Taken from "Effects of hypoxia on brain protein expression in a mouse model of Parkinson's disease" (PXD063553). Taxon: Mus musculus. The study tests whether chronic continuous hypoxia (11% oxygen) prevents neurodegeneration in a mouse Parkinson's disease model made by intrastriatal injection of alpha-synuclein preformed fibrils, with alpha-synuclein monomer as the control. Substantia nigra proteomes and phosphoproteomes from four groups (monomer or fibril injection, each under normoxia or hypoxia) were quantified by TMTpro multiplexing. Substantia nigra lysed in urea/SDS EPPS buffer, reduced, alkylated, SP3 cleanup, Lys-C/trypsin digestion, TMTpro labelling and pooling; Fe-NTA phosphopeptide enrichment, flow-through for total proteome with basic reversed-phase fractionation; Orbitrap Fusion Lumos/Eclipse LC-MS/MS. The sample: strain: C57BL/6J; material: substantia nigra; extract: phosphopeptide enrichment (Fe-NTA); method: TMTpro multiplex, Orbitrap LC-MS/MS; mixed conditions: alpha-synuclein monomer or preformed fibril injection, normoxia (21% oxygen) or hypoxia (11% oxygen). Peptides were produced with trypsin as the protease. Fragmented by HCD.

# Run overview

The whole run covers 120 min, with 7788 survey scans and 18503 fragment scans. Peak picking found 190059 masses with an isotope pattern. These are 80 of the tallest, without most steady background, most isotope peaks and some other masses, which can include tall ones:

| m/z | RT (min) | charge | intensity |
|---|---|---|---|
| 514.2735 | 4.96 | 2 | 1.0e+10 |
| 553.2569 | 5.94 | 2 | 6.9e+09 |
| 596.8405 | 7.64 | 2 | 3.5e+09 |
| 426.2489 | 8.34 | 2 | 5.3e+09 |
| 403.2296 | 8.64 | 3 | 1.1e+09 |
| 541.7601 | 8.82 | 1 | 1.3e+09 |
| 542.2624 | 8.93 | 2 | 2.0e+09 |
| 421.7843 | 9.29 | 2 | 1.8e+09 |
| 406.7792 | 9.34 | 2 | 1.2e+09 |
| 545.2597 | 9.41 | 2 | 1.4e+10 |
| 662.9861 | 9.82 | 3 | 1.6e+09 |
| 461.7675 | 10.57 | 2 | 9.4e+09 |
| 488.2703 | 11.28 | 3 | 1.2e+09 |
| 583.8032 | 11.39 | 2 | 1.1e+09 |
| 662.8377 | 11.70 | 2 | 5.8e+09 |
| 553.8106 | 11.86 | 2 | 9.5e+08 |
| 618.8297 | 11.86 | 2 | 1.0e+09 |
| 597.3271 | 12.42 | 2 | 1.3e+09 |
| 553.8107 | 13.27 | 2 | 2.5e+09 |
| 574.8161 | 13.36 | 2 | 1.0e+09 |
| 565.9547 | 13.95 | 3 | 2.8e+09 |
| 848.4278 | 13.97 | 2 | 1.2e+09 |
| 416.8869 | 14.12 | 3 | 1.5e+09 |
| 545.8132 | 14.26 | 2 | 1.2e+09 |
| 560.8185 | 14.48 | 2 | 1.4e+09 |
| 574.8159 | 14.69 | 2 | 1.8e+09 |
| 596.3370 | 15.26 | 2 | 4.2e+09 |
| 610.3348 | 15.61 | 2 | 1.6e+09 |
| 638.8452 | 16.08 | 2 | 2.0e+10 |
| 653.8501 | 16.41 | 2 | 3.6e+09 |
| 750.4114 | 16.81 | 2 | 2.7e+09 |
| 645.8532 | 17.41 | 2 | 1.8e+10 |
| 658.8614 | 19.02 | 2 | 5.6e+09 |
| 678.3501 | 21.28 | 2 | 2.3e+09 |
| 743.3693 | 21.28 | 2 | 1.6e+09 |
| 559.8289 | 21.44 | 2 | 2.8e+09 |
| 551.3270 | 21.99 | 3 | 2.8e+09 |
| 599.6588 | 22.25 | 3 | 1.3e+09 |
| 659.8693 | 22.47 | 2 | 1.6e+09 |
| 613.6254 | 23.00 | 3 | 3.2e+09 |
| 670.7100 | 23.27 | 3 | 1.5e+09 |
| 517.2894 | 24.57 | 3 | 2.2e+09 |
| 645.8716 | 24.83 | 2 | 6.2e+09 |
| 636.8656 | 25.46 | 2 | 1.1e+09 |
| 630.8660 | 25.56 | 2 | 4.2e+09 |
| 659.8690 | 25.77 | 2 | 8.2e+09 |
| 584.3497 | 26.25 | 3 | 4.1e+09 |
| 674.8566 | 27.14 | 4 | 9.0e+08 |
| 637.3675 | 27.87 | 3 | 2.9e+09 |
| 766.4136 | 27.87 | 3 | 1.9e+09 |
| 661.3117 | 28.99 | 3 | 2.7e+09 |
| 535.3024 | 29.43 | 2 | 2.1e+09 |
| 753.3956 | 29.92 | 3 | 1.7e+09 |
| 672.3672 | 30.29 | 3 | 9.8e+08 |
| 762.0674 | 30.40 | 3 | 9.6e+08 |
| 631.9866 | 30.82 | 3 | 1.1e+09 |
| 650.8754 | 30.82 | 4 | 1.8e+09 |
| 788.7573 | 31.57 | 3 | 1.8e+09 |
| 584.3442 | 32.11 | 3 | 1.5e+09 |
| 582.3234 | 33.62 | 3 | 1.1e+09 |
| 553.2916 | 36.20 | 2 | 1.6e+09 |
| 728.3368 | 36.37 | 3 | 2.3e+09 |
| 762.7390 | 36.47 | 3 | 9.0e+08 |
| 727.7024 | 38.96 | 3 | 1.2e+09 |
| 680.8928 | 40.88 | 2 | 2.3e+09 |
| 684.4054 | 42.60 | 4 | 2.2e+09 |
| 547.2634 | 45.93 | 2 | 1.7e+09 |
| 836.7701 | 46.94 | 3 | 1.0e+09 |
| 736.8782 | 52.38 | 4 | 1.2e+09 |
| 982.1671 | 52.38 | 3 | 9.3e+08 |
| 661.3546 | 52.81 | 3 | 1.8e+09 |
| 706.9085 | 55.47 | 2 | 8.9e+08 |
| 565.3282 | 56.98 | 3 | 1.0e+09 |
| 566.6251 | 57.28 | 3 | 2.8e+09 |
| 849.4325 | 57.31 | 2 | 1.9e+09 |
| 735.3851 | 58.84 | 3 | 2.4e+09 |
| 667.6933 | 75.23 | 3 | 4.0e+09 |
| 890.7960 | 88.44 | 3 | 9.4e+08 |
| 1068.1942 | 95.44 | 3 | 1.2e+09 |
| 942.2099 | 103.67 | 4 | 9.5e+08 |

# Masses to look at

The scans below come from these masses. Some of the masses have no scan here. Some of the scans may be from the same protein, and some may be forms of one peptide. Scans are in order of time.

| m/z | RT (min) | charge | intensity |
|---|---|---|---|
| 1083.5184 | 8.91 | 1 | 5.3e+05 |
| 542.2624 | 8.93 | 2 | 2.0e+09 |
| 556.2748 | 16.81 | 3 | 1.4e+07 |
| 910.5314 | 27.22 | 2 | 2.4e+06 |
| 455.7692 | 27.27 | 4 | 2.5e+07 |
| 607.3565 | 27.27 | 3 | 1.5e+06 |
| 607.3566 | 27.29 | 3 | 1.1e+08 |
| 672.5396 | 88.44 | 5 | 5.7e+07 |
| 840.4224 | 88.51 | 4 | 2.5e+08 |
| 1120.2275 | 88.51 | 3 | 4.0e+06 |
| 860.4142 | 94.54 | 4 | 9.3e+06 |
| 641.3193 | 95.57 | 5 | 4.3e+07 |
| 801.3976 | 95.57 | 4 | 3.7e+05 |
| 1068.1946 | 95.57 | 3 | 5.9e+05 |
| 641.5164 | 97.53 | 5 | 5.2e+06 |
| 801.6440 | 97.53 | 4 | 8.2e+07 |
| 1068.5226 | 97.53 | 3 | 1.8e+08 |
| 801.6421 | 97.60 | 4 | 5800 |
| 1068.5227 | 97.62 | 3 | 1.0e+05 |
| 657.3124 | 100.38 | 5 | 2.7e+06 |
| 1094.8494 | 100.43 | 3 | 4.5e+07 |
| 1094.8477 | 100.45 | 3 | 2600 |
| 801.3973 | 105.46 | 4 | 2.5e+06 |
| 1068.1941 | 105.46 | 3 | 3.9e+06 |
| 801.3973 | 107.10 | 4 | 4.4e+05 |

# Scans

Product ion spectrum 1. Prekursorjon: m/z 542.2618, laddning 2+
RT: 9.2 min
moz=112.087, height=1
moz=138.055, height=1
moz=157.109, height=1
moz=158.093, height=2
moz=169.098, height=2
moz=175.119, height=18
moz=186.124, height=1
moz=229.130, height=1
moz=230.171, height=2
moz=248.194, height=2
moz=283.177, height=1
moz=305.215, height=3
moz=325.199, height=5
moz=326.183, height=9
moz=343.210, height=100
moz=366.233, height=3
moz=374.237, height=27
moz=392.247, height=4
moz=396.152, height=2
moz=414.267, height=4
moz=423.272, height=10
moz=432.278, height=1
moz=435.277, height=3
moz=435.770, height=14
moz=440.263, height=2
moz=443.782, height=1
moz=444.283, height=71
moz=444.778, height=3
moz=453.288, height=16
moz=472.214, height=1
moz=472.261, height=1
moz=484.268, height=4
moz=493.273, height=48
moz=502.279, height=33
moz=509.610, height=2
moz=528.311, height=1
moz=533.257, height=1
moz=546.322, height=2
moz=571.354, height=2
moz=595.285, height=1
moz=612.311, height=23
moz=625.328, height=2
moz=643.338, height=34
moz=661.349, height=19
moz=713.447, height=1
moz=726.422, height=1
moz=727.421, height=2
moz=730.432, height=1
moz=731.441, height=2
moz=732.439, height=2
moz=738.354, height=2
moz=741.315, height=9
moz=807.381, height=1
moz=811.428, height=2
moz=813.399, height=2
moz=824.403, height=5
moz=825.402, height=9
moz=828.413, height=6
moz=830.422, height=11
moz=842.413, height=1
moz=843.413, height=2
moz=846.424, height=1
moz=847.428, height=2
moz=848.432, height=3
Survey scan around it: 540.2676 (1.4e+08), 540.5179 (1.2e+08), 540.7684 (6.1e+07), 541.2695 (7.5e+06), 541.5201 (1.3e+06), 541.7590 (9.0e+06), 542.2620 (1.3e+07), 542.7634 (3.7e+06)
Peak annotations:
ion	m/z
y1	175.119
y3	343.210
y6	612.311
b1	472.214
b4	741.315
y1-H2O	157.109
y1-NH3	158.093
y2-NH3	229.130
y3-H2O	325.199
y3-NH3	326.183
y6-NH3	595.285
b3-H3PO4	528.311
b4-H3PO4	643.338
b6-H3PO4	811.428
parent-H3PO4++	493.273
parent-H2O++	533.257
internal-PA	169.098
immonium R-NH3	112.087
intact tag	305.215
Best hit: (+304.21)-S(+79.97)PGDPAR
Certainty: 0.95
Source protein: Tubulin polymerization-promoting protein (Tppp, Q7TQD2)

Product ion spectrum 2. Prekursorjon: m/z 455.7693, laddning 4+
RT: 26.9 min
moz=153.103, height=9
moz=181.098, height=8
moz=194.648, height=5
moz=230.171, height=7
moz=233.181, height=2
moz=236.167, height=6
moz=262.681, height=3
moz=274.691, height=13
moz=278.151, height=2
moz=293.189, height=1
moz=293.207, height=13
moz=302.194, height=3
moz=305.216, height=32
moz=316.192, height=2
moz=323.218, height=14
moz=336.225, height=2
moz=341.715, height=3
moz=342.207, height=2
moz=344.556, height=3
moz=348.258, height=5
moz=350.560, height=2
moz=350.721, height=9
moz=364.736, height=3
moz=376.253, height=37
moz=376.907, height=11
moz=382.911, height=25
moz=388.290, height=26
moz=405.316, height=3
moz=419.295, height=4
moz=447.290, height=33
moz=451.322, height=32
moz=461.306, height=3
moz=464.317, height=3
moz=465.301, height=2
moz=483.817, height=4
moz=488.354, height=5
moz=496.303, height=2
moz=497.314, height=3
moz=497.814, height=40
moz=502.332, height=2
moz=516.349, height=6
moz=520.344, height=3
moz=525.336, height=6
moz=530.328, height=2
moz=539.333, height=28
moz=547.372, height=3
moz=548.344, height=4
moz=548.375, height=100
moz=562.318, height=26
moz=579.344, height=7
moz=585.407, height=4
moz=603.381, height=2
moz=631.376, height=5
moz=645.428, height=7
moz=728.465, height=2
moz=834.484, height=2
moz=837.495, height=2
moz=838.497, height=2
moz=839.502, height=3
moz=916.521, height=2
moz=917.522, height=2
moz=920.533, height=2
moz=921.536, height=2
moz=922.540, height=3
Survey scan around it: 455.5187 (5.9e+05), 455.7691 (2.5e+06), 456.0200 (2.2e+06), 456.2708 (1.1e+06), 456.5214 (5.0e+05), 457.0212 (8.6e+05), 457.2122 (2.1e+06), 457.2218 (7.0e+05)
Peak annotations:
ion	m/z
y1	451.322
y2	548.375
y2++	274.691
y3	645.428
y3++	323.218
b1	376.253
b2	447.290
b3	562.318
b4++	497.814
y4-H3PO4	728.465
y4-H3PO4++	364.736
b5-H3PO4++	539.333
a1	348.258
a2	419.295
intact tag	305.216
Best hit: (+304.21)-AAN(+0.98)K(+304.21)T(+79.97)PPK(+304.21)
Certainty: 0.90
Source protein: Tubulin polymerization-promoting protein (Tppp, Q7TQD2)

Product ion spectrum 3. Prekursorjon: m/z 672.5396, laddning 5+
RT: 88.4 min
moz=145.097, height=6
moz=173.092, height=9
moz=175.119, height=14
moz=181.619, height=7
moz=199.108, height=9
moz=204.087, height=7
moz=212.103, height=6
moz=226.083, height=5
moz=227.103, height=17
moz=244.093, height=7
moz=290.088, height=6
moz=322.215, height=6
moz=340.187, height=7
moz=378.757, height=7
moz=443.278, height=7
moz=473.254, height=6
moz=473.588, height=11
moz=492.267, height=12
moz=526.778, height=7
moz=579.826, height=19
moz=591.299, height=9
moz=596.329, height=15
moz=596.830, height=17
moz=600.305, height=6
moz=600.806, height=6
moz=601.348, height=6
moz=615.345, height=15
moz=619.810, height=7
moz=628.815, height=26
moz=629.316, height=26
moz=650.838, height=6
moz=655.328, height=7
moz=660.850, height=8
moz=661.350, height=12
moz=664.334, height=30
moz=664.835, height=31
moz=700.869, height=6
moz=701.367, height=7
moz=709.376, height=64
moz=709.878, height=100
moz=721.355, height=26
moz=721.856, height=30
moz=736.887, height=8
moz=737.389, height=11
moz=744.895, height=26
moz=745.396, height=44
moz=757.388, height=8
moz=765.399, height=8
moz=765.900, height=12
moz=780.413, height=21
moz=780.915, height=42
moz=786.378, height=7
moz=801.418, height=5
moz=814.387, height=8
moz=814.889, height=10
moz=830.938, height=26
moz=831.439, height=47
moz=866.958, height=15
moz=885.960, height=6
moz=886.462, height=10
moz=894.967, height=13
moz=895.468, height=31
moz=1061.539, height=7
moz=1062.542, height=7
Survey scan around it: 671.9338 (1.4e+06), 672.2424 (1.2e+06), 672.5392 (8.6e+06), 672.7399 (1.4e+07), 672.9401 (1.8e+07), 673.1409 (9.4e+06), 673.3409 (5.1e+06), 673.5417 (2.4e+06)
Peak annotations:
ion	m/z
y1	175.119
y10++	596.329
y11++	660.850
y12++	709.376
y12+++	473.254
y13++	744.895
y14++	780.413
y15++	830.938
y17++	894.967
b5++	492.267
b7++	600.305
b8++	628.815
b9++	664.334
b10++	721.355
b12++	814.387
y9-NH3	1061.539
y12-NH3++	700.869
y17-H2O++	885.960
y17-NH3++	886.462
b3-H3PO4++	322.215
b4-H3PO4++	378.757
b5-H3PO4++	443.278
b6-H2O++	526.778
b7-H2O++	591.299
b8-H3PO4++	579.826
b8-H2O++	619.810
b9-H3PO4++	615.345
b9-H2O++	655.328
b11-H3PO4++	736.887
b12-H3PO4++	765.399
internal-AT-CO	145.097
internal-AT	173.092
internal-PE-CO	199.108
internal-NE-H2O	226.083
internal-PE	227.103
internal-NE	244.093
internal-PEL	340.187
y10++ isotope	596.830
b7++ isotope	600.806
b8++ isotope	629.316
y11++ isotope	661.350
b9++ isotope	664.835
y12-NH3++ isotope	701.367
y12++ isotope	709.878
b10++ isotope	721.856
b11-H3PO4++ isotope	737.389
y13++ isotope	745.396
b12-H3PO4++ isotope	765.900
b12++ isotope	814.889
y15++ isotope	831.439
y9-NH3 isotope	1062.542
Best hit: (+304.21)-RLS(+79.97)LESEGANEGATAAPELSALEEAFRR
Certainty: 0.99
Source protein: Tubulin polymerization-promoting protein (Tppp, Q7TQD2)

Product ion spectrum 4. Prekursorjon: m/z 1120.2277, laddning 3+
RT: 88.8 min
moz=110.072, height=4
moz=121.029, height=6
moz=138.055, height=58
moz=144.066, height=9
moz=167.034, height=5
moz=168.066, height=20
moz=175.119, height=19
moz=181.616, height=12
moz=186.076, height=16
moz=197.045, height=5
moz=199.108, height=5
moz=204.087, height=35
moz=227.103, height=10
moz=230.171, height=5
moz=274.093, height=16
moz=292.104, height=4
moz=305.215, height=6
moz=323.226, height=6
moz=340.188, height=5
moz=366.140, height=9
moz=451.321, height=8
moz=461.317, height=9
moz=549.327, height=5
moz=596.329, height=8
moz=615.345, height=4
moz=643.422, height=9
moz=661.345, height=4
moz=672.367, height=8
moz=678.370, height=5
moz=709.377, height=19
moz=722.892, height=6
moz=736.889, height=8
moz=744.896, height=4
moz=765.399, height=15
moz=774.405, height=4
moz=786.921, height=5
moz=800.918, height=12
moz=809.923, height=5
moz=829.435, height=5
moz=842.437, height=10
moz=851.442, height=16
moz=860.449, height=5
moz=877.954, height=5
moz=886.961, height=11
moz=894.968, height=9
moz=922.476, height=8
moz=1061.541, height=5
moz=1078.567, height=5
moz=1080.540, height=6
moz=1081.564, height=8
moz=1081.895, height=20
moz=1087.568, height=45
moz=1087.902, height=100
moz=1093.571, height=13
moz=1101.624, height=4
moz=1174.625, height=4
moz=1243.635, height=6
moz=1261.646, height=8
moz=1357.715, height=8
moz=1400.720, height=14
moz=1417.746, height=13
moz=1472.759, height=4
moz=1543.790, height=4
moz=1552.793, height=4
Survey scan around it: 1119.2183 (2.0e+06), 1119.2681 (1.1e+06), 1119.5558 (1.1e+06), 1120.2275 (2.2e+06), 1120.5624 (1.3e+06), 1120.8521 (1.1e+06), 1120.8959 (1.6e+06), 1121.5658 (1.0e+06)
The same neutral mass as scan 3, in a different charge state and at about the same time. Recurring here: scan 3's y1, y10++, y12++, y13++ and y17++.
Peak annotations:
ion	m/z
y1	175.119
y4	549.327
y5	678.370
y9	1078.567
y10++	596.329
y12	1417.746
y12++	709.377
y13++	744.896
y17++	894.968
y21++	1080.540
b1	461.317
y5-NH3	661.345
y9-NH3	1061.541
y10-NH3	1174.625
y12-NH3	1400.720
b3-H3PO4	643.422
b7-H3PO4	1101.624
b9-H3PO4++	615.345
b10-H3PO4++	672.367
b11-H3PO4	1472.759
b11-H3PO4++	736.889
b12-H3PO4++	765.399
b13-H3PO4++	800.918
b14-H3PO4++	851.442
b15-H3PO4++	886.961
b16-H3PO4++	922.476
b27-H3PO4++	1543.790
parent-H3PO4+++	1087.568
internal-PEL	340.188
intact tag	305.215
parent-H3PO4+++ isotope	1087.902
Best hit: (+304.21)-RLS(+79.97)LESEGANEGATAAPELSALEEAFRR
Certainty: 0.75
Not ruled out: (+304.21)-RLSLES(+79.97)EGANEGATAAPELSALEEAFRR (0.25)
Source protein: Tubulin polymerization-promoting protein (Tppp, Q7TQD2)

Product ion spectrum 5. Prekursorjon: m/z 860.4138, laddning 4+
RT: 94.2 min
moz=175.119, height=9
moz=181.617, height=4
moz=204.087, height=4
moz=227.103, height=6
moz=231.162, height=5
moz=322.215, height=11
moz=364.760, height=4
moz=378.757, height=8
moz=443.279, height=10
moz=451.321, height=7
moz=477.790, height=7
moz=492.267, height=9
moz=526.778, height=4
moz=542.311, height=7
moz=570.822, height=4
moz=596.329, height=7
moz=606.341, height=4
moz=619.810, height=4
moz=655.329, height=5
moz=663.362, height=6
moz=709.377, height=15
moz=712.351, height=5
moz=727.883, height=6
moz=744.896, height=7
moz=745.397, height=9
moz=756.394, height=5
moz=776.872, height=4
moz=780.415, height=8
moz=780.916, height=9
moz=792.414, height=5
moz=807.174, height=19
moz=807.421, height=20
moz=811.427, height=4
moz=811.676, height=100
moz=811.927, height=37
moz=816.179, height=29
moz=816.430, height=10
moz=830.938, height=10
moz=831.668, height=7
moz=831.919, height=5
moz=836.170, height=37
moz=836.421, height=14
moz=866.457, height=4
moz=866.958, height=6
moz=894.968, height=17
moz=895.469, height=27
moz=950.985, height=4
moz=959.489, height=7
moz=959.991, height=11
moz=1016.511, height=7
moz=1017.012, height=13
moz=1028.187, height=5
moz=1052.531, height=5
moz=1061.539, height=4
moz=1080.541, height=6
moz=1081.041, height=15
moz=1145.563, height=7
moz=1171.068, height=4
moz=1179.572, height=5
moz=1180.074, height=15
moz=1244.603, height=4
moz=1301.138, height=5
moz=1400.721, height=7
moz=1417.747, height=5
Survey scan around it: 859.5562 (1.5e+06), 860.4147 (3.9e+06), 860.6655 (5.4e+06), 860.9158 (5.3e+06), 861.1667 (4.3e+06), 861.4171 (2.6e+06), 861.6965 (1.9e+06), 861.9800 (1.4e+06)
Against scan 3, this peptide measures about 79.96 Da heavier. Recurring here: that scan's b5++, y1, y10++, y12++, y13++, y14++, y15++ and y17++.
Peak annotations:
ion	m/z
y1	175.119
y10++	596.329
y12	1417.747
y12++	709.377
y13++	744.896
y14++	780.415
y15++	830.938
y16++	866.457
y17++	894.968
y18++	959.489
y19++	1016.511
y21++	1080.541
b1++	231.162
b5++	492.267
y9-NH3	1061.539
y12-NH3	1400.721
y18-NH3++	950.985
y23-H3PO4++	1179.572
b3-H3PO4++	322.215
b4-H3PO4++	378.757
b5-H3PO4++	443.279
b6-H3PO4++	526.778
b8-H3PO4++	619.810
b9-H3PO4++	655.329
b10-H3PO4++	712.351
b11-H3PO4++	776.872
y13++ isotope	745.397
y14++ isotope	780.916
y16++ isotope	866.958
y17++ isotope	895.469
y18++ isotope	959.991
y19++ isotope	1017.012
y21++ isotope	1081.041
Best hit: (+304.21)-RLS(+79.97)LES(+79.97)EGANEGATAAPELSALEEAFRR
Certainty: 0.99
Source protein: Tubulin polymerization-promoting protein (Tppp, Q7TQD2)

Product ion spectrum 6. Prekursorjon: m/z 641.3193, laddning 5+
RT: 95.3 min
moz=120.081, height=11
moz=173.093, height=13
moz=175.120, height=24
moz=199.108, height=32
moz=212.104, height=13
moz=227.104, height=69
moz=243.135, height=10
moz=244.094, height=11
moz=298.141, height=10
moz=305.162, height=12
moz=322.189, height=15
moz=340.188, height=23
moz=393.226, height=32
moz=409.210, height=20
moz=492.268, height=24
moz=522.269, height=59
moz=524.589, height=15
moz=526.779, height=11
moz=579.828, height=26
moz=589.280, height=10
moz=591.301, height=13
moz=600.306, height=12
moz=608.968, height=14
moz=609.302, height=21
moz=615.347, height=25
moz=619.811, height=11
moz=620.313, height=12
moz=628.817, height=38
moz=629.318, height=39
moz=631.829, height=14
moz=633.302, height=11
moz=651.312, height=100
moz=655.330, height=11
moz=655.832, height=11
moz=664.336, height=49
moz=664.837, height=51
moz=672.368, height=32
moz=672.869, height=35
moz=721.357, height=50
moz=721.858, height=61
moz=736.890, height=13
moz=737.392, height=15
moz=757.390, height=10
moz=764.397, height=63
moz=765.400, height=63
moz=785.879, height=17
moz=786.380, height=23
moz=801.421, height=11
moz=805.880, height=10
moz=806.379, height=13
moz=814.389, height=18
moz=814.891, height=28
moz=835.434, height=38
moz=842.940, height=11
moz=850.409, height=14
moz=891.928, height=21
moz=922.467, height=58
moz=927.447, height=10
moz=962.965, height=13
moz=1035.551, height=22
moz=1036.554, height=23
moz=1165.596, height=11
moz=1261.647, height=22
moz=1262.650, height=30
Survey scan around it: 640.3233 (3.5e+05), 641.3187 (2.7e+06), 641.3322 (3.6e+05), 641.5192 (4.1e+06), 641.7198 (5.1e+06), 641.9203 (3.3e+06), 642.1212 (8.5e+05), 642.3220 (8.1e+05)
Relative to scan 3, the neutral mass is about 156.10 Da lighter. Recurring here: scan 3's b5++, b7++, b8++, b9++, b10++, b12++ and y1.
Peak annotations:
ion	m/z
y1	175.120
y2	322.189
y3	393.226
y4	522.269
y5	651.312
y6	764.397
y7	835.434
y8	922.467
y9	1035.551
y11	1261.647
b5++	492.268
b7++	600.306
b8++	628.817
b9++	664.336
b10++	721.357
b11++	785.879
b12++	814.389
y2-NH3	305.162
y5-H2O	633.302
b6-H2O++	526.779
b7-H2O++	591.301
b8-H3PO4++	579.828
b8-H2O++	619.811
b9-H3PO4++	615.347
b9-H2O++	655.330
b10-H3PO4++	672.368
b11-H3PO4++	736.890
b12-H3PO4++	765.400
b12-NH3++	805.880
b16-NH3++	962.965
internal-AT	173.093
internal-PE-CO	199.108
internal-PE	227.104
internal-LE	243.135
internal-NE	244.094
internal-APE	298.141
internal-PEL	340.188
immonium F	120.081
b8-H2O++ isotope	620.313
b8++ isotope	629.318
b9-H2O++ isotope	655.832
b9++ isotope	664.837
b10-H3PO4++ isotope	672.869
b10++ isotope	721.858
b11-H3PO4++ isotope	737.392
b11++ isotope	786.380
b12-NH3++ isotope	806.379
b12++ isotope	814.891
y9 isotope	1036.554
y11 isotope	1262.650
Best hit: (+304.21)-RLS(+79.97)LESEGANEGATAAPELSALEEAFR
Certainty: 0.85
Not ruled out: (+304.21)-RLSLES(+79.97)EGANEGATAAPELSALEEAFR (0.10)
Source protein: Tubulin polymerization-promoting protein (Tppp, Q7TQD2)

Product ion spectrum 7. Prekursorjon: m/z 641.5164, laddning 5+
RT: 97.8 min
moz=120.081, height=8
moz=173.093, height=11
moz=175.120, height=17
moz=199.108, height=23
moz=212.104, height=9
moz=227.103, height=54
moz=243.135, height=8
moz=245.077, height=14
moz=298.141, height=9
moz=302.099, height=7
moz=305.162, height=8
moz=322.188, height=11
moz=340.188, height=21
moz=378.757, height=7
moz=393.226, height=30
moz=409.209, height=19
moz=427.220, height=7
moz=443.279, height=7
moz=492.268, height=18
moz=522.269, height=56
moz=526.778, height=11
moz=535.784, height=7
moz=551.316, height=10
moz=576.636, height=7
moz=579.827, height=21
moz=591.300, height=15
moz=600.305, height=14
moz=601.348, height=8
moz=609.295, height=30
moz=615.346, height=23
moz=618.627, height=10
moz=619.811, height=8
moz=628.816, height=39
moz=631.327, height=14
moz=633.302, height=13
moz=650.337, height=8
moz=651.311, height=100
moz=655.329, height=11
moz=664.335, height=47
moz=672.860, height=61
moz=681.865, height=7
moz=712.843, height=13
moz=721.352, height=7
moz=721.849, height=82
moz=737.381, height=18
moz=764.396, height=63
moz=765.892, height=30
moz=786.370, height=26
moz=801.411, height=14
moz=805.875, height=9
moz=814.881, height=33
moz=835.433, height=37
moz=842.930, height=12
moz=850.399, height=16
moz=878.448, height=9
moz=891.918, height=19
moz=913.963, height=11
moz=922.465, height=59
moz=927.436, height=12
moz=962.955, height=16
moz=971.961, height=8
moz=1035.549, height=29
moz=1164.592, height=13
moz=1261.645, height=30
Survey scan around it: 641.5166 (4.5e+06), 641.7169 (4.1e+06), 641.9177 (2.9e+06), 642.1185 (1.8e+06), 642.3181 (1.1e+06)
Against scan 6, this peptide measures about 0.99 Da heavier. Recurring here: that scan's y3, y4, y5, y6, y7, y8, y9 and y11. Shifted by that mass, divided by the ion's charge: that scan's b10++ to 721.849, b11++ to 786.370, b12++ to 814.881.
Peak annotations:
ion	m/z
y1	175.120
y2	322.188
y3	393.226
y4	522.269
y5	651.311
y6	764.396
y7	835.433
y8	922.465
y9	1035.549
y10	1164.592
y11	1261.645
y11++	631.327
b5++	492.268
b6++	535.784
b7++	600.305
b8++	628.816
b9++	664.335
b10++	721.849
b11++	786.370
b12++	814.881
b13++	850.399
b16++	971.961
y2-NH3	305.162
y5-H2O	633.302
b4-H3PO4++	378.757
b5-H3PO4++	443.279
b6-H2O++	526.778
b7-H3PO4++	551.316
b7-H2O++	591.300
b8-H3PO4++	579.827
b8-H2O++	619.811
b9-H3PO4++	615.346
b9-H2O++	655.329
b10-H3PO4++	672.860
b10-H2O++	712.843
b11-H3PO4++	737.381
b12-H3PO4++	765.892
b12-H2O++	805.875
b13-H3PO4++	801.411
b14-H2O++	891.918
b15-H2O++	927.436
b16-H2O++	962.955
internal-AT	173.093
internal-PE-CO	199.108
internal-PE	227.103
internal-LE	243.135
internal-N(+0.98)E	245.077
internal-APE	298.141
internal-N(+0.98)EG	302.099
internal-PEL	340.188
internal-PELS	427.220
immonium F	120.081
Best hit: (+304.21)-RLS(+79.97)LESEGAN(+0.98)EGATAAPELSALEEAFR
Certainty: 0.90
Source protein: Tubulin polymerization-promoting protein (Tppp, Q7TQD2)

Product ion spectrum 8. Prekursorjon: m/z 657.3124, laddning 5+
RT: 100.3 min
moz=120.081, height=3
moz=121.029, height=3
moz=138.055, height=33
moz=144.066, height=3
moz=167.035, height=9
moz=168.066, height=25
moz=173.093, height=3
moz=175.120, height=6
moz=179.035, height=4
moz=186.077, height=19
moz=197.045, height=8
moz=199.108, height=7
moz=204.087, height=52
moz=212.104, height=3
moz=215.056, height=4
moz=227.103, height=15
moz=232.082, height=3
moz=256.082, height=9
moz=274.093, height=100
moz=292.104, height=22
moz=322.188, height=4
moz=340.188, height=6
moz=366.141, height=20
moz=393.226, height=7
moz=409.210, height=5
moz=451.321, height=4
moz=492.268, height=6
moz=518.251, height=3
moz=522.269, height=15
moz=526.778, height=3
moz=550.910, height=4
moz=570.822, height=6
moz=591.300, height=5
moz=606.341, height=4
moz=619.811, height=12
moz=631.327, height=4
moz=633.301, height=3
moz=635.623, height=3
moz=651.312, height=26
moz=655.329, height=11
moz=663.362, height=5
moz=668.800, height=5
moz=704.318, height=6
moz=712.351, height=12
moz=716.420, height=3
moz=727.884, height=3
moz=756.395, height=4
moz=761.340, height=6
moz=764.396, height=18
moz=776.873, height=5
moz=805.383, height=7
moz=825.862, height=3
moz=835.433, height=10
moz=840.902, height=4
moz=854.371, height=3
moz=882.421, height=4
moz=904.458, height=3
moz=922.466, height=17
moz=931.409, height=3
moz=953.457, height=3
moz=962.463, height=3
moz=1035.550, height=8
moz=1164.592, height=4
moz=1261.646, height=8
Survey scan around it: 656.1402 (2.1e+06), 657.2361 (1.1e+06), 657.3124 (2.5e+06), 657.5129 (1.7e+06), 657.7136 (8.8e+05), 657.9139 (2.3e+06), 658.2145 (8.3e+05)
Relative to scan 6, the neutral mass is about 79.97 Da heavier. Recurring here: that scan's y3, y4, y5, y6, y7, y8, y9 and y11. Moved by the same mass, divided by the ion's charge: that scan's b8++ to 668.800, b9++ to 704.318, b10++ to 761.340, b11++ to 825.862, b12++ to 854.371.
Peak annotations:
ion	m/z
y1	175.120
y2	322.188
y3	393.226
y4	522.269
y5	651.312
y6	764.396
y7	835.433
y8	922.466
y9	1035.550
y10	1164.592
y11	1261.646
y11++	631.327
b5++	492.268
b8++	668.800
b9++	704.318
b10++	761.340
b11++	825.862
b12++	854.371
y5-H2O	633.301
y8-H2O	904.458
b6-H3PO4++	526.778
b7-H3PO4++	591.300
b8-H3PO4++	619.811
b9-H3PO4++	655.329
b10-H3PO4++	712.351
b11-H3PO4++	776.873
b12-H3PO4++	805.383
b13-H3PO4++	840.902
b14-H2O++	931.409
b16-H3PO4++	962.463
internal-PEL	340.188
immonium F	120.081
Best hit: (+304.21)-RLS(+79.97)LES(+79.97)EGANEGATAAPELSALEEAFR
Certainty: 0.99
Source protein: Tubulin polymerization-promoting protein (Tppp, Q7TQD2)

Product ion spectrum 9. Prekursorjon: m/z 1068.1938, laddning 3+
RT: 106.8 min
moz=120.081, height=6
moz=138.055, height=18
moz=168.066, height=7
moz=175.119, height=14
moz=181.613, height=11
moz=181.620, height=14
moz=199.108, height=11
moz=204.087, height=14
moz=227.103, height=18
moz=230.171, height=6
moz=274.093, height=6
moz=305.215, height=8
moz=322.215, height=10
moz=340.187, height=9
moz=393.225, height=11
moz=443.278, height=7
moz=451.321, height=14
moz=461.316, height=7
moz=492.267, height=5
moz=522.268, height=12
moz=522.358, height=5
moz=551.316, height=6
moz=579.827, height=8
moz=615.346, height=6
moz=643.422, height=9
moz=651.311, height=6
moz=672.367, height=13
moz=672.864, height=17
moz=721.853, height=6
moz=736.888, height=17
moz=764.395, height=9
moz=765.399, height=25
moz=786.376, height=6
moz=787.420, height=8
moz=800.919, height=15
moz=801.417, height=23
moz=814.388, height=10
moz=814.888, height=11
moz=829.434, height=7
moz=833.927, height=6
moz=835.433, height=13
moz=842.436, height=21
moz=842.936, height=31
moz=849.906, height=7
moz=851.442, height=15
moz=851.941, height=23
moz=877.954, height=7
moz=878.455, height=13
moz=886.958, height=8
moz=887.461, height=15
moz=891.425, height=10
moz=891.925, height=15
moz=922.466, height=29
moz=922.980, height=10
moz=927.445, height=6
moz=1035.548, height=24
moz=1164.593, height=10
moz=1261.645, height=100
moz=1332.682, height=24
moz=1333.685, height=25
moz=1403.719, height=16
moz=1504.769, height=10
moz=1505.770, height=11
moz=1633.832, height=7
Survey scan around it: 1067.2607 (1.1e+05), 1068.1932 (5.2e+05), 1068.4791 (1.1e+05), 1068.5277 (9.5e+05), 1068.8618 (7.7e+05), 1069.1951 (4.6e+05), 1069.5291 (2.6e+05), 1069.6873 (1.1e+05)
The same neutral mass as scan 6, in a different charge state, but 11 min later. Shared peaks include scan 6's y3, y4, y5, y6, y7, y8, y9 and y11.
Peak annotations:
ion	m/z
y1	175.119
y3	393.225
y4	522.268
y5	651.311
y6	764.395
y7	835.433
y8	922.466
y9	1035.548
y10	1164.593
y11	1261.645
y12	1332.682
y13	1403.719
y14	1504.769
b1	461.316
b5++	492.267
b12++	814.388
b13++	849.906
b3-H3PO4	643.422
b3-H3PO4++	322.215
b5-H3PO4++	443.278
b7-H3PO4++	551.316
b8-H3PO4++	579.827
b9-H3PO4++	615.346
b10-H3PO4++	672.367
b11-H3PO4++	736.888
b12-H3PO4++	765.399
b13-H3PO4++	800.919
b14-H3PO4++	851.442
b14-H2O++	891.425
b14-NH3++	891.925
b15-H3PO4++	886.958
b15-NH3++	927.445
internal-PE-CO	199.108
internal-PE	227.103
internal-PEL	340.187
immonium F	120.081
intact tag	305.215
b10-H3PO4++ isotope	672.864
b13-H3PO4++ isotope	801.417
b12++ isotope	814.888
b14-H3PO4++ isotope	851.941
b15-H3PO4++ isotope	887.461
y12 isotope	1333.685
y14 isotope	1505.770
Best hit: (+304.21)-RLS(+79.97)LESEGANEGATAAPELSALEEAFR
Certainty: 0.99
Source protein: Tubulin polymerization-promoting protein (Tppp, Q7TQD2)

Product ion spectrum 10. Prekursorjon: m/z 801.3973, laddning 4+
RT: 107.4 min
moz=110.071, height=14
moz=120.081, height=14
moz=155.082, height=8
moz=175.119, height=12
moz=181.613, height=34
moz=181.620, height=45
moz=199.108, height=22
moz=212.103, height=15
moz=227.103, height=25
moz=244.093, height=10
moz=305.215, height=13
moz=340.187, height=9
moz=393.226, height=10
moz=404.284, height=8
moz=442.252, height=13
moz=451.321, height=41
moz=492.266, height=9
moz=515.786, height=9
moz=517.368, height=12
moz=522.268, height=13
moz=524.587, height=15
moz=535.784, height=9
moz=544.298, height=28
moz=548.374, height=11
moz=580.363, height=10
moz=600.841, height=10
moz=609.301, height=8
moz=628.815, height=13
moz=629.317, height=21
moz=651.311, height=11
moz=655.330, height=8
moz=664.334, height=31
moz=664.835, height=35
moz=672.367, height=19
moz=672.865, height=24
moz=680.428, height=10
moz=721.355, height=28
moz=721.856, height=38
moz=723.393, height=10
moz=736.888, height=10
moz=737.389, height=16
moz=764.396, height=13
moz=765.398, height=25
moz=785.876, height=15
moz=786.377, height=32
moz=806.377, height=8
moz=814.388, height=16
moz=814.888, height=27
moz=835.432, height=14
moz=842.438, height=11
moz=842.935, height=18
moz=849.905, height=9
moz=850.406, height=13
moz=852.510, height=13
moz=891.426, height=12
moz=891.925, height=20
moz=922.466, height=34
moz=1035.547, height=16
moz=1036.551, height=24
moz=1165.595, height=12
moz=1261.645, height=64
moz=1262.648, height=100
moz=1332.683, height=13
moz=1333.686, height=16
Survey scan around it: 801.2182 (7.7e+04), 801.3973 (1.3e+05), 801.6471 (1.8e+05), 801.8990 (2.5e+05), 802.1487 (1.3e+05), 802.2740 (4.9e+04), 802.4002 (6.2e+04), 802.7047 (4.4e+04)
Same neutral mass as scan 6, in a different charge state, but 12 min later. The peaks in common include that scan's y3, y4, y5, y6, y7, y8, y9 and y11.
Peak annotations:
ion	m/z
y1	175.119
y3	393.226
y4	522.268
y5	651.311
y6	764.396
y7	835.432
y8	922.466
y9	1035.547
y11	1261.645
y12	1332.683
b5++	492.266
b6++	535.784
b8++	628.815
b9++	664.334
b10++	721.355
b11++	785.876
b12++	814.388
b13++	849.905
b3-H2O	723.393
b9-H2O++	655.330
b10-H3PO4++	672.367
b11-H3PO4++	736.888
b12-H3PO4++	765.398
b14-H2O++	891.426
b14-NH3++	891.925
internal-PEL	340.187
immonium F	120.081
intact tag	305.215
b9++ isotope	664.835
b10-H3PO4++ isotope	672.865
b10++ isotope	721.856
b11-H3PO4++ isotope	737.389
b12++ isotope	814.888
b13++ isotope	850.406
y12 isotope	1333.686
Best hit: (+304.21)-RLS(+79.97)LESEGANEGATAAPELSALEEAFR
Certainty: 0.85
Not ruled out: (+304.21)-RLSLES(+79.97)EGANEGATAAPELSALEEAFR (0.10)
Source protein: Tubulin polymerization-promoting protein (Tppp, Q7TQD2)

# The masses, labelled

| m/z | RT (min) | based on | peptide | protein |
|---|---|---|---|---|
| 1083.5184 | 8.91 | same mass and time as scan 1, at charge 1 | (+304.21)-S(+79.97)PGDPAR | Tppp |
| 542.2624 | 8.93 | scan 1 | (+304.21)-S(+79.97)PGDPAR | Tppp |
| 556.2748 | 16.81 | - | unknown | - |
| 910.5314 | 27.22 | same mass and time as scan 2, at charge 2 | (+304.21)-AAN(+0.98)K(+304.21)T(+79.97)PPK(+304.21) | Tppp |
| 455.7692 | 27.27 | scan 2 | (+304.21)-AAN(+0.98)K(+304.21)T(+79.97)PPK(+304.21) | Tppp |
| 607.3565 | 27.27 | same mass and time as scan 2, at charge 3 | (+304.21)-AAN(+0.98)K(+304.21)T(+79.97)PPK(+304.21) | Tppp |
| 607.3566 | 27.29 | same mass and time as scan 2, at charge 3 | (+304.21)-AAN(+0.98)K(+304.21)T(+79.97)PPK(+304.21) | Tppp |
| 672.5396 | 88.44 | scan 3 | (+304.21)-RLS(+79.97)LESEGANEGATAAPELSALEEAFRR | Tppp |
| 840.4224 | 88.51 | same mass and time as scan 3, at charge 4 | (+304.21)-RLS(+79.97)LESEGANEGATAAPELSALEEAFRR | Tppp |
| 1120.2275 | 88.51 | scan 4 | (+304.21)-RLS(+79.97)LESEGANEGATAAPELSALEEAFRR (site uncertain) | Tppp |
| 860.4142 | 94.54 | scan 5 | (+304.21)-RLS(+79.97)LES(+79.97)EGANEGATAAPELSALEEAFRR | Tppp |
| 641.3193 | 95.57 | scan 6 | (+304.21)-RLS(+79.97)LESEGANEGATAAPELSALEEAFR (site uncertain) | Tppp |
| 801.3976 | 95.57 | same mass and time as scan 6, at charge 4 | (+304.21)-RLS(+79.97)LESEGANEGATAAPELSALEEAFR (site uncertain) | Tppp |
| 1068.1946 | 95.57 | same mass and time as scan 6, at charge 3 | (+304.21)-RLS(+79.97)LESEGANEGATAAPELSALEEAFR (site uncertain) | Tppp |
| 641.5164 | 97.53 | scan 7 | (+304.21)-RLS(+79.97)LESEGAN(+0.98)EGATAAPELSALEEAFR | Tppp |
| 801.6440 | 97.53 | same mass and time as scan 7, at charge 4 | (+304.21)-RLS(+79.97)LESEGAN(+0.98)EGATAAPELSALEEAFR | Tppp |
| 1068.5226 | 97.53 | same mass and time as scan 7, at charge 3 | (+304.21)-RLS(+79.97)LESEGAN(+0.98)EGATAAPELSALEEAFR | Tppp |
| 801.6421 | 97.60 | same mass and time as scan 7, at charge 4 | (+304.21)-RLS(+79.97)LESEGAN(+0.98)EGATAAPELSALEEAFR | Tppp |
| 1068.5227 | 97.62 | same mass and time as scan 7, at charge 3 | (+304.21)-RLS(+79.97)LESEGAN(+0.98)EGATAAPELSALEEAFR | Tppp |
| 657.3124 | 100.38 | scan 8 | (+304.21)-RLS(+79.97)LES(+79.97)EGANEGATAAPELSALEEAFR | Tppp |
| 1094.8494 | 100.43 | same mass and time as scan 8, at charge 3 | (+304.21)-RLS(+79.97)LES(+79.97)EGANEGATAAPELSALEEAFR | Tppp |
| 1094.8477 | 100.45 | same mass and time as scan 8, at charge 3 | (+304.21)-RLS(+79.97)LES(+79.97)EGANEGATAAPELSALEEAFR | Tppp |
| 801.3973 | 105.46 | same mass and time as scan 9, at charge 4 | (+304.21)-RLS(+79.97)LESEGANEGATAAPELSALEEAFR | Tppp |
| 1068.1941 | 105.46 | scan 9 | (+304.21)-RLS(+79.97)LESEGANEGATAAPELSALEEAFR | Tppp |
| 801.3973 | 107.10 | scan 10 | (+304.21)-RLS(+79.97)LESEGANEGATAAPELSALEEAFR (site uncertain) | Tppp |

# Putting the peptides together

- Scans 1, 2, 3, 4, 5, 6, 7, 8, 9 and 10: 4 peptides of Tubulin polymerization-promoting protein (Tppp, Q7TQD2). These scans cover residues 11-25 and 29-56 of its 218 residues.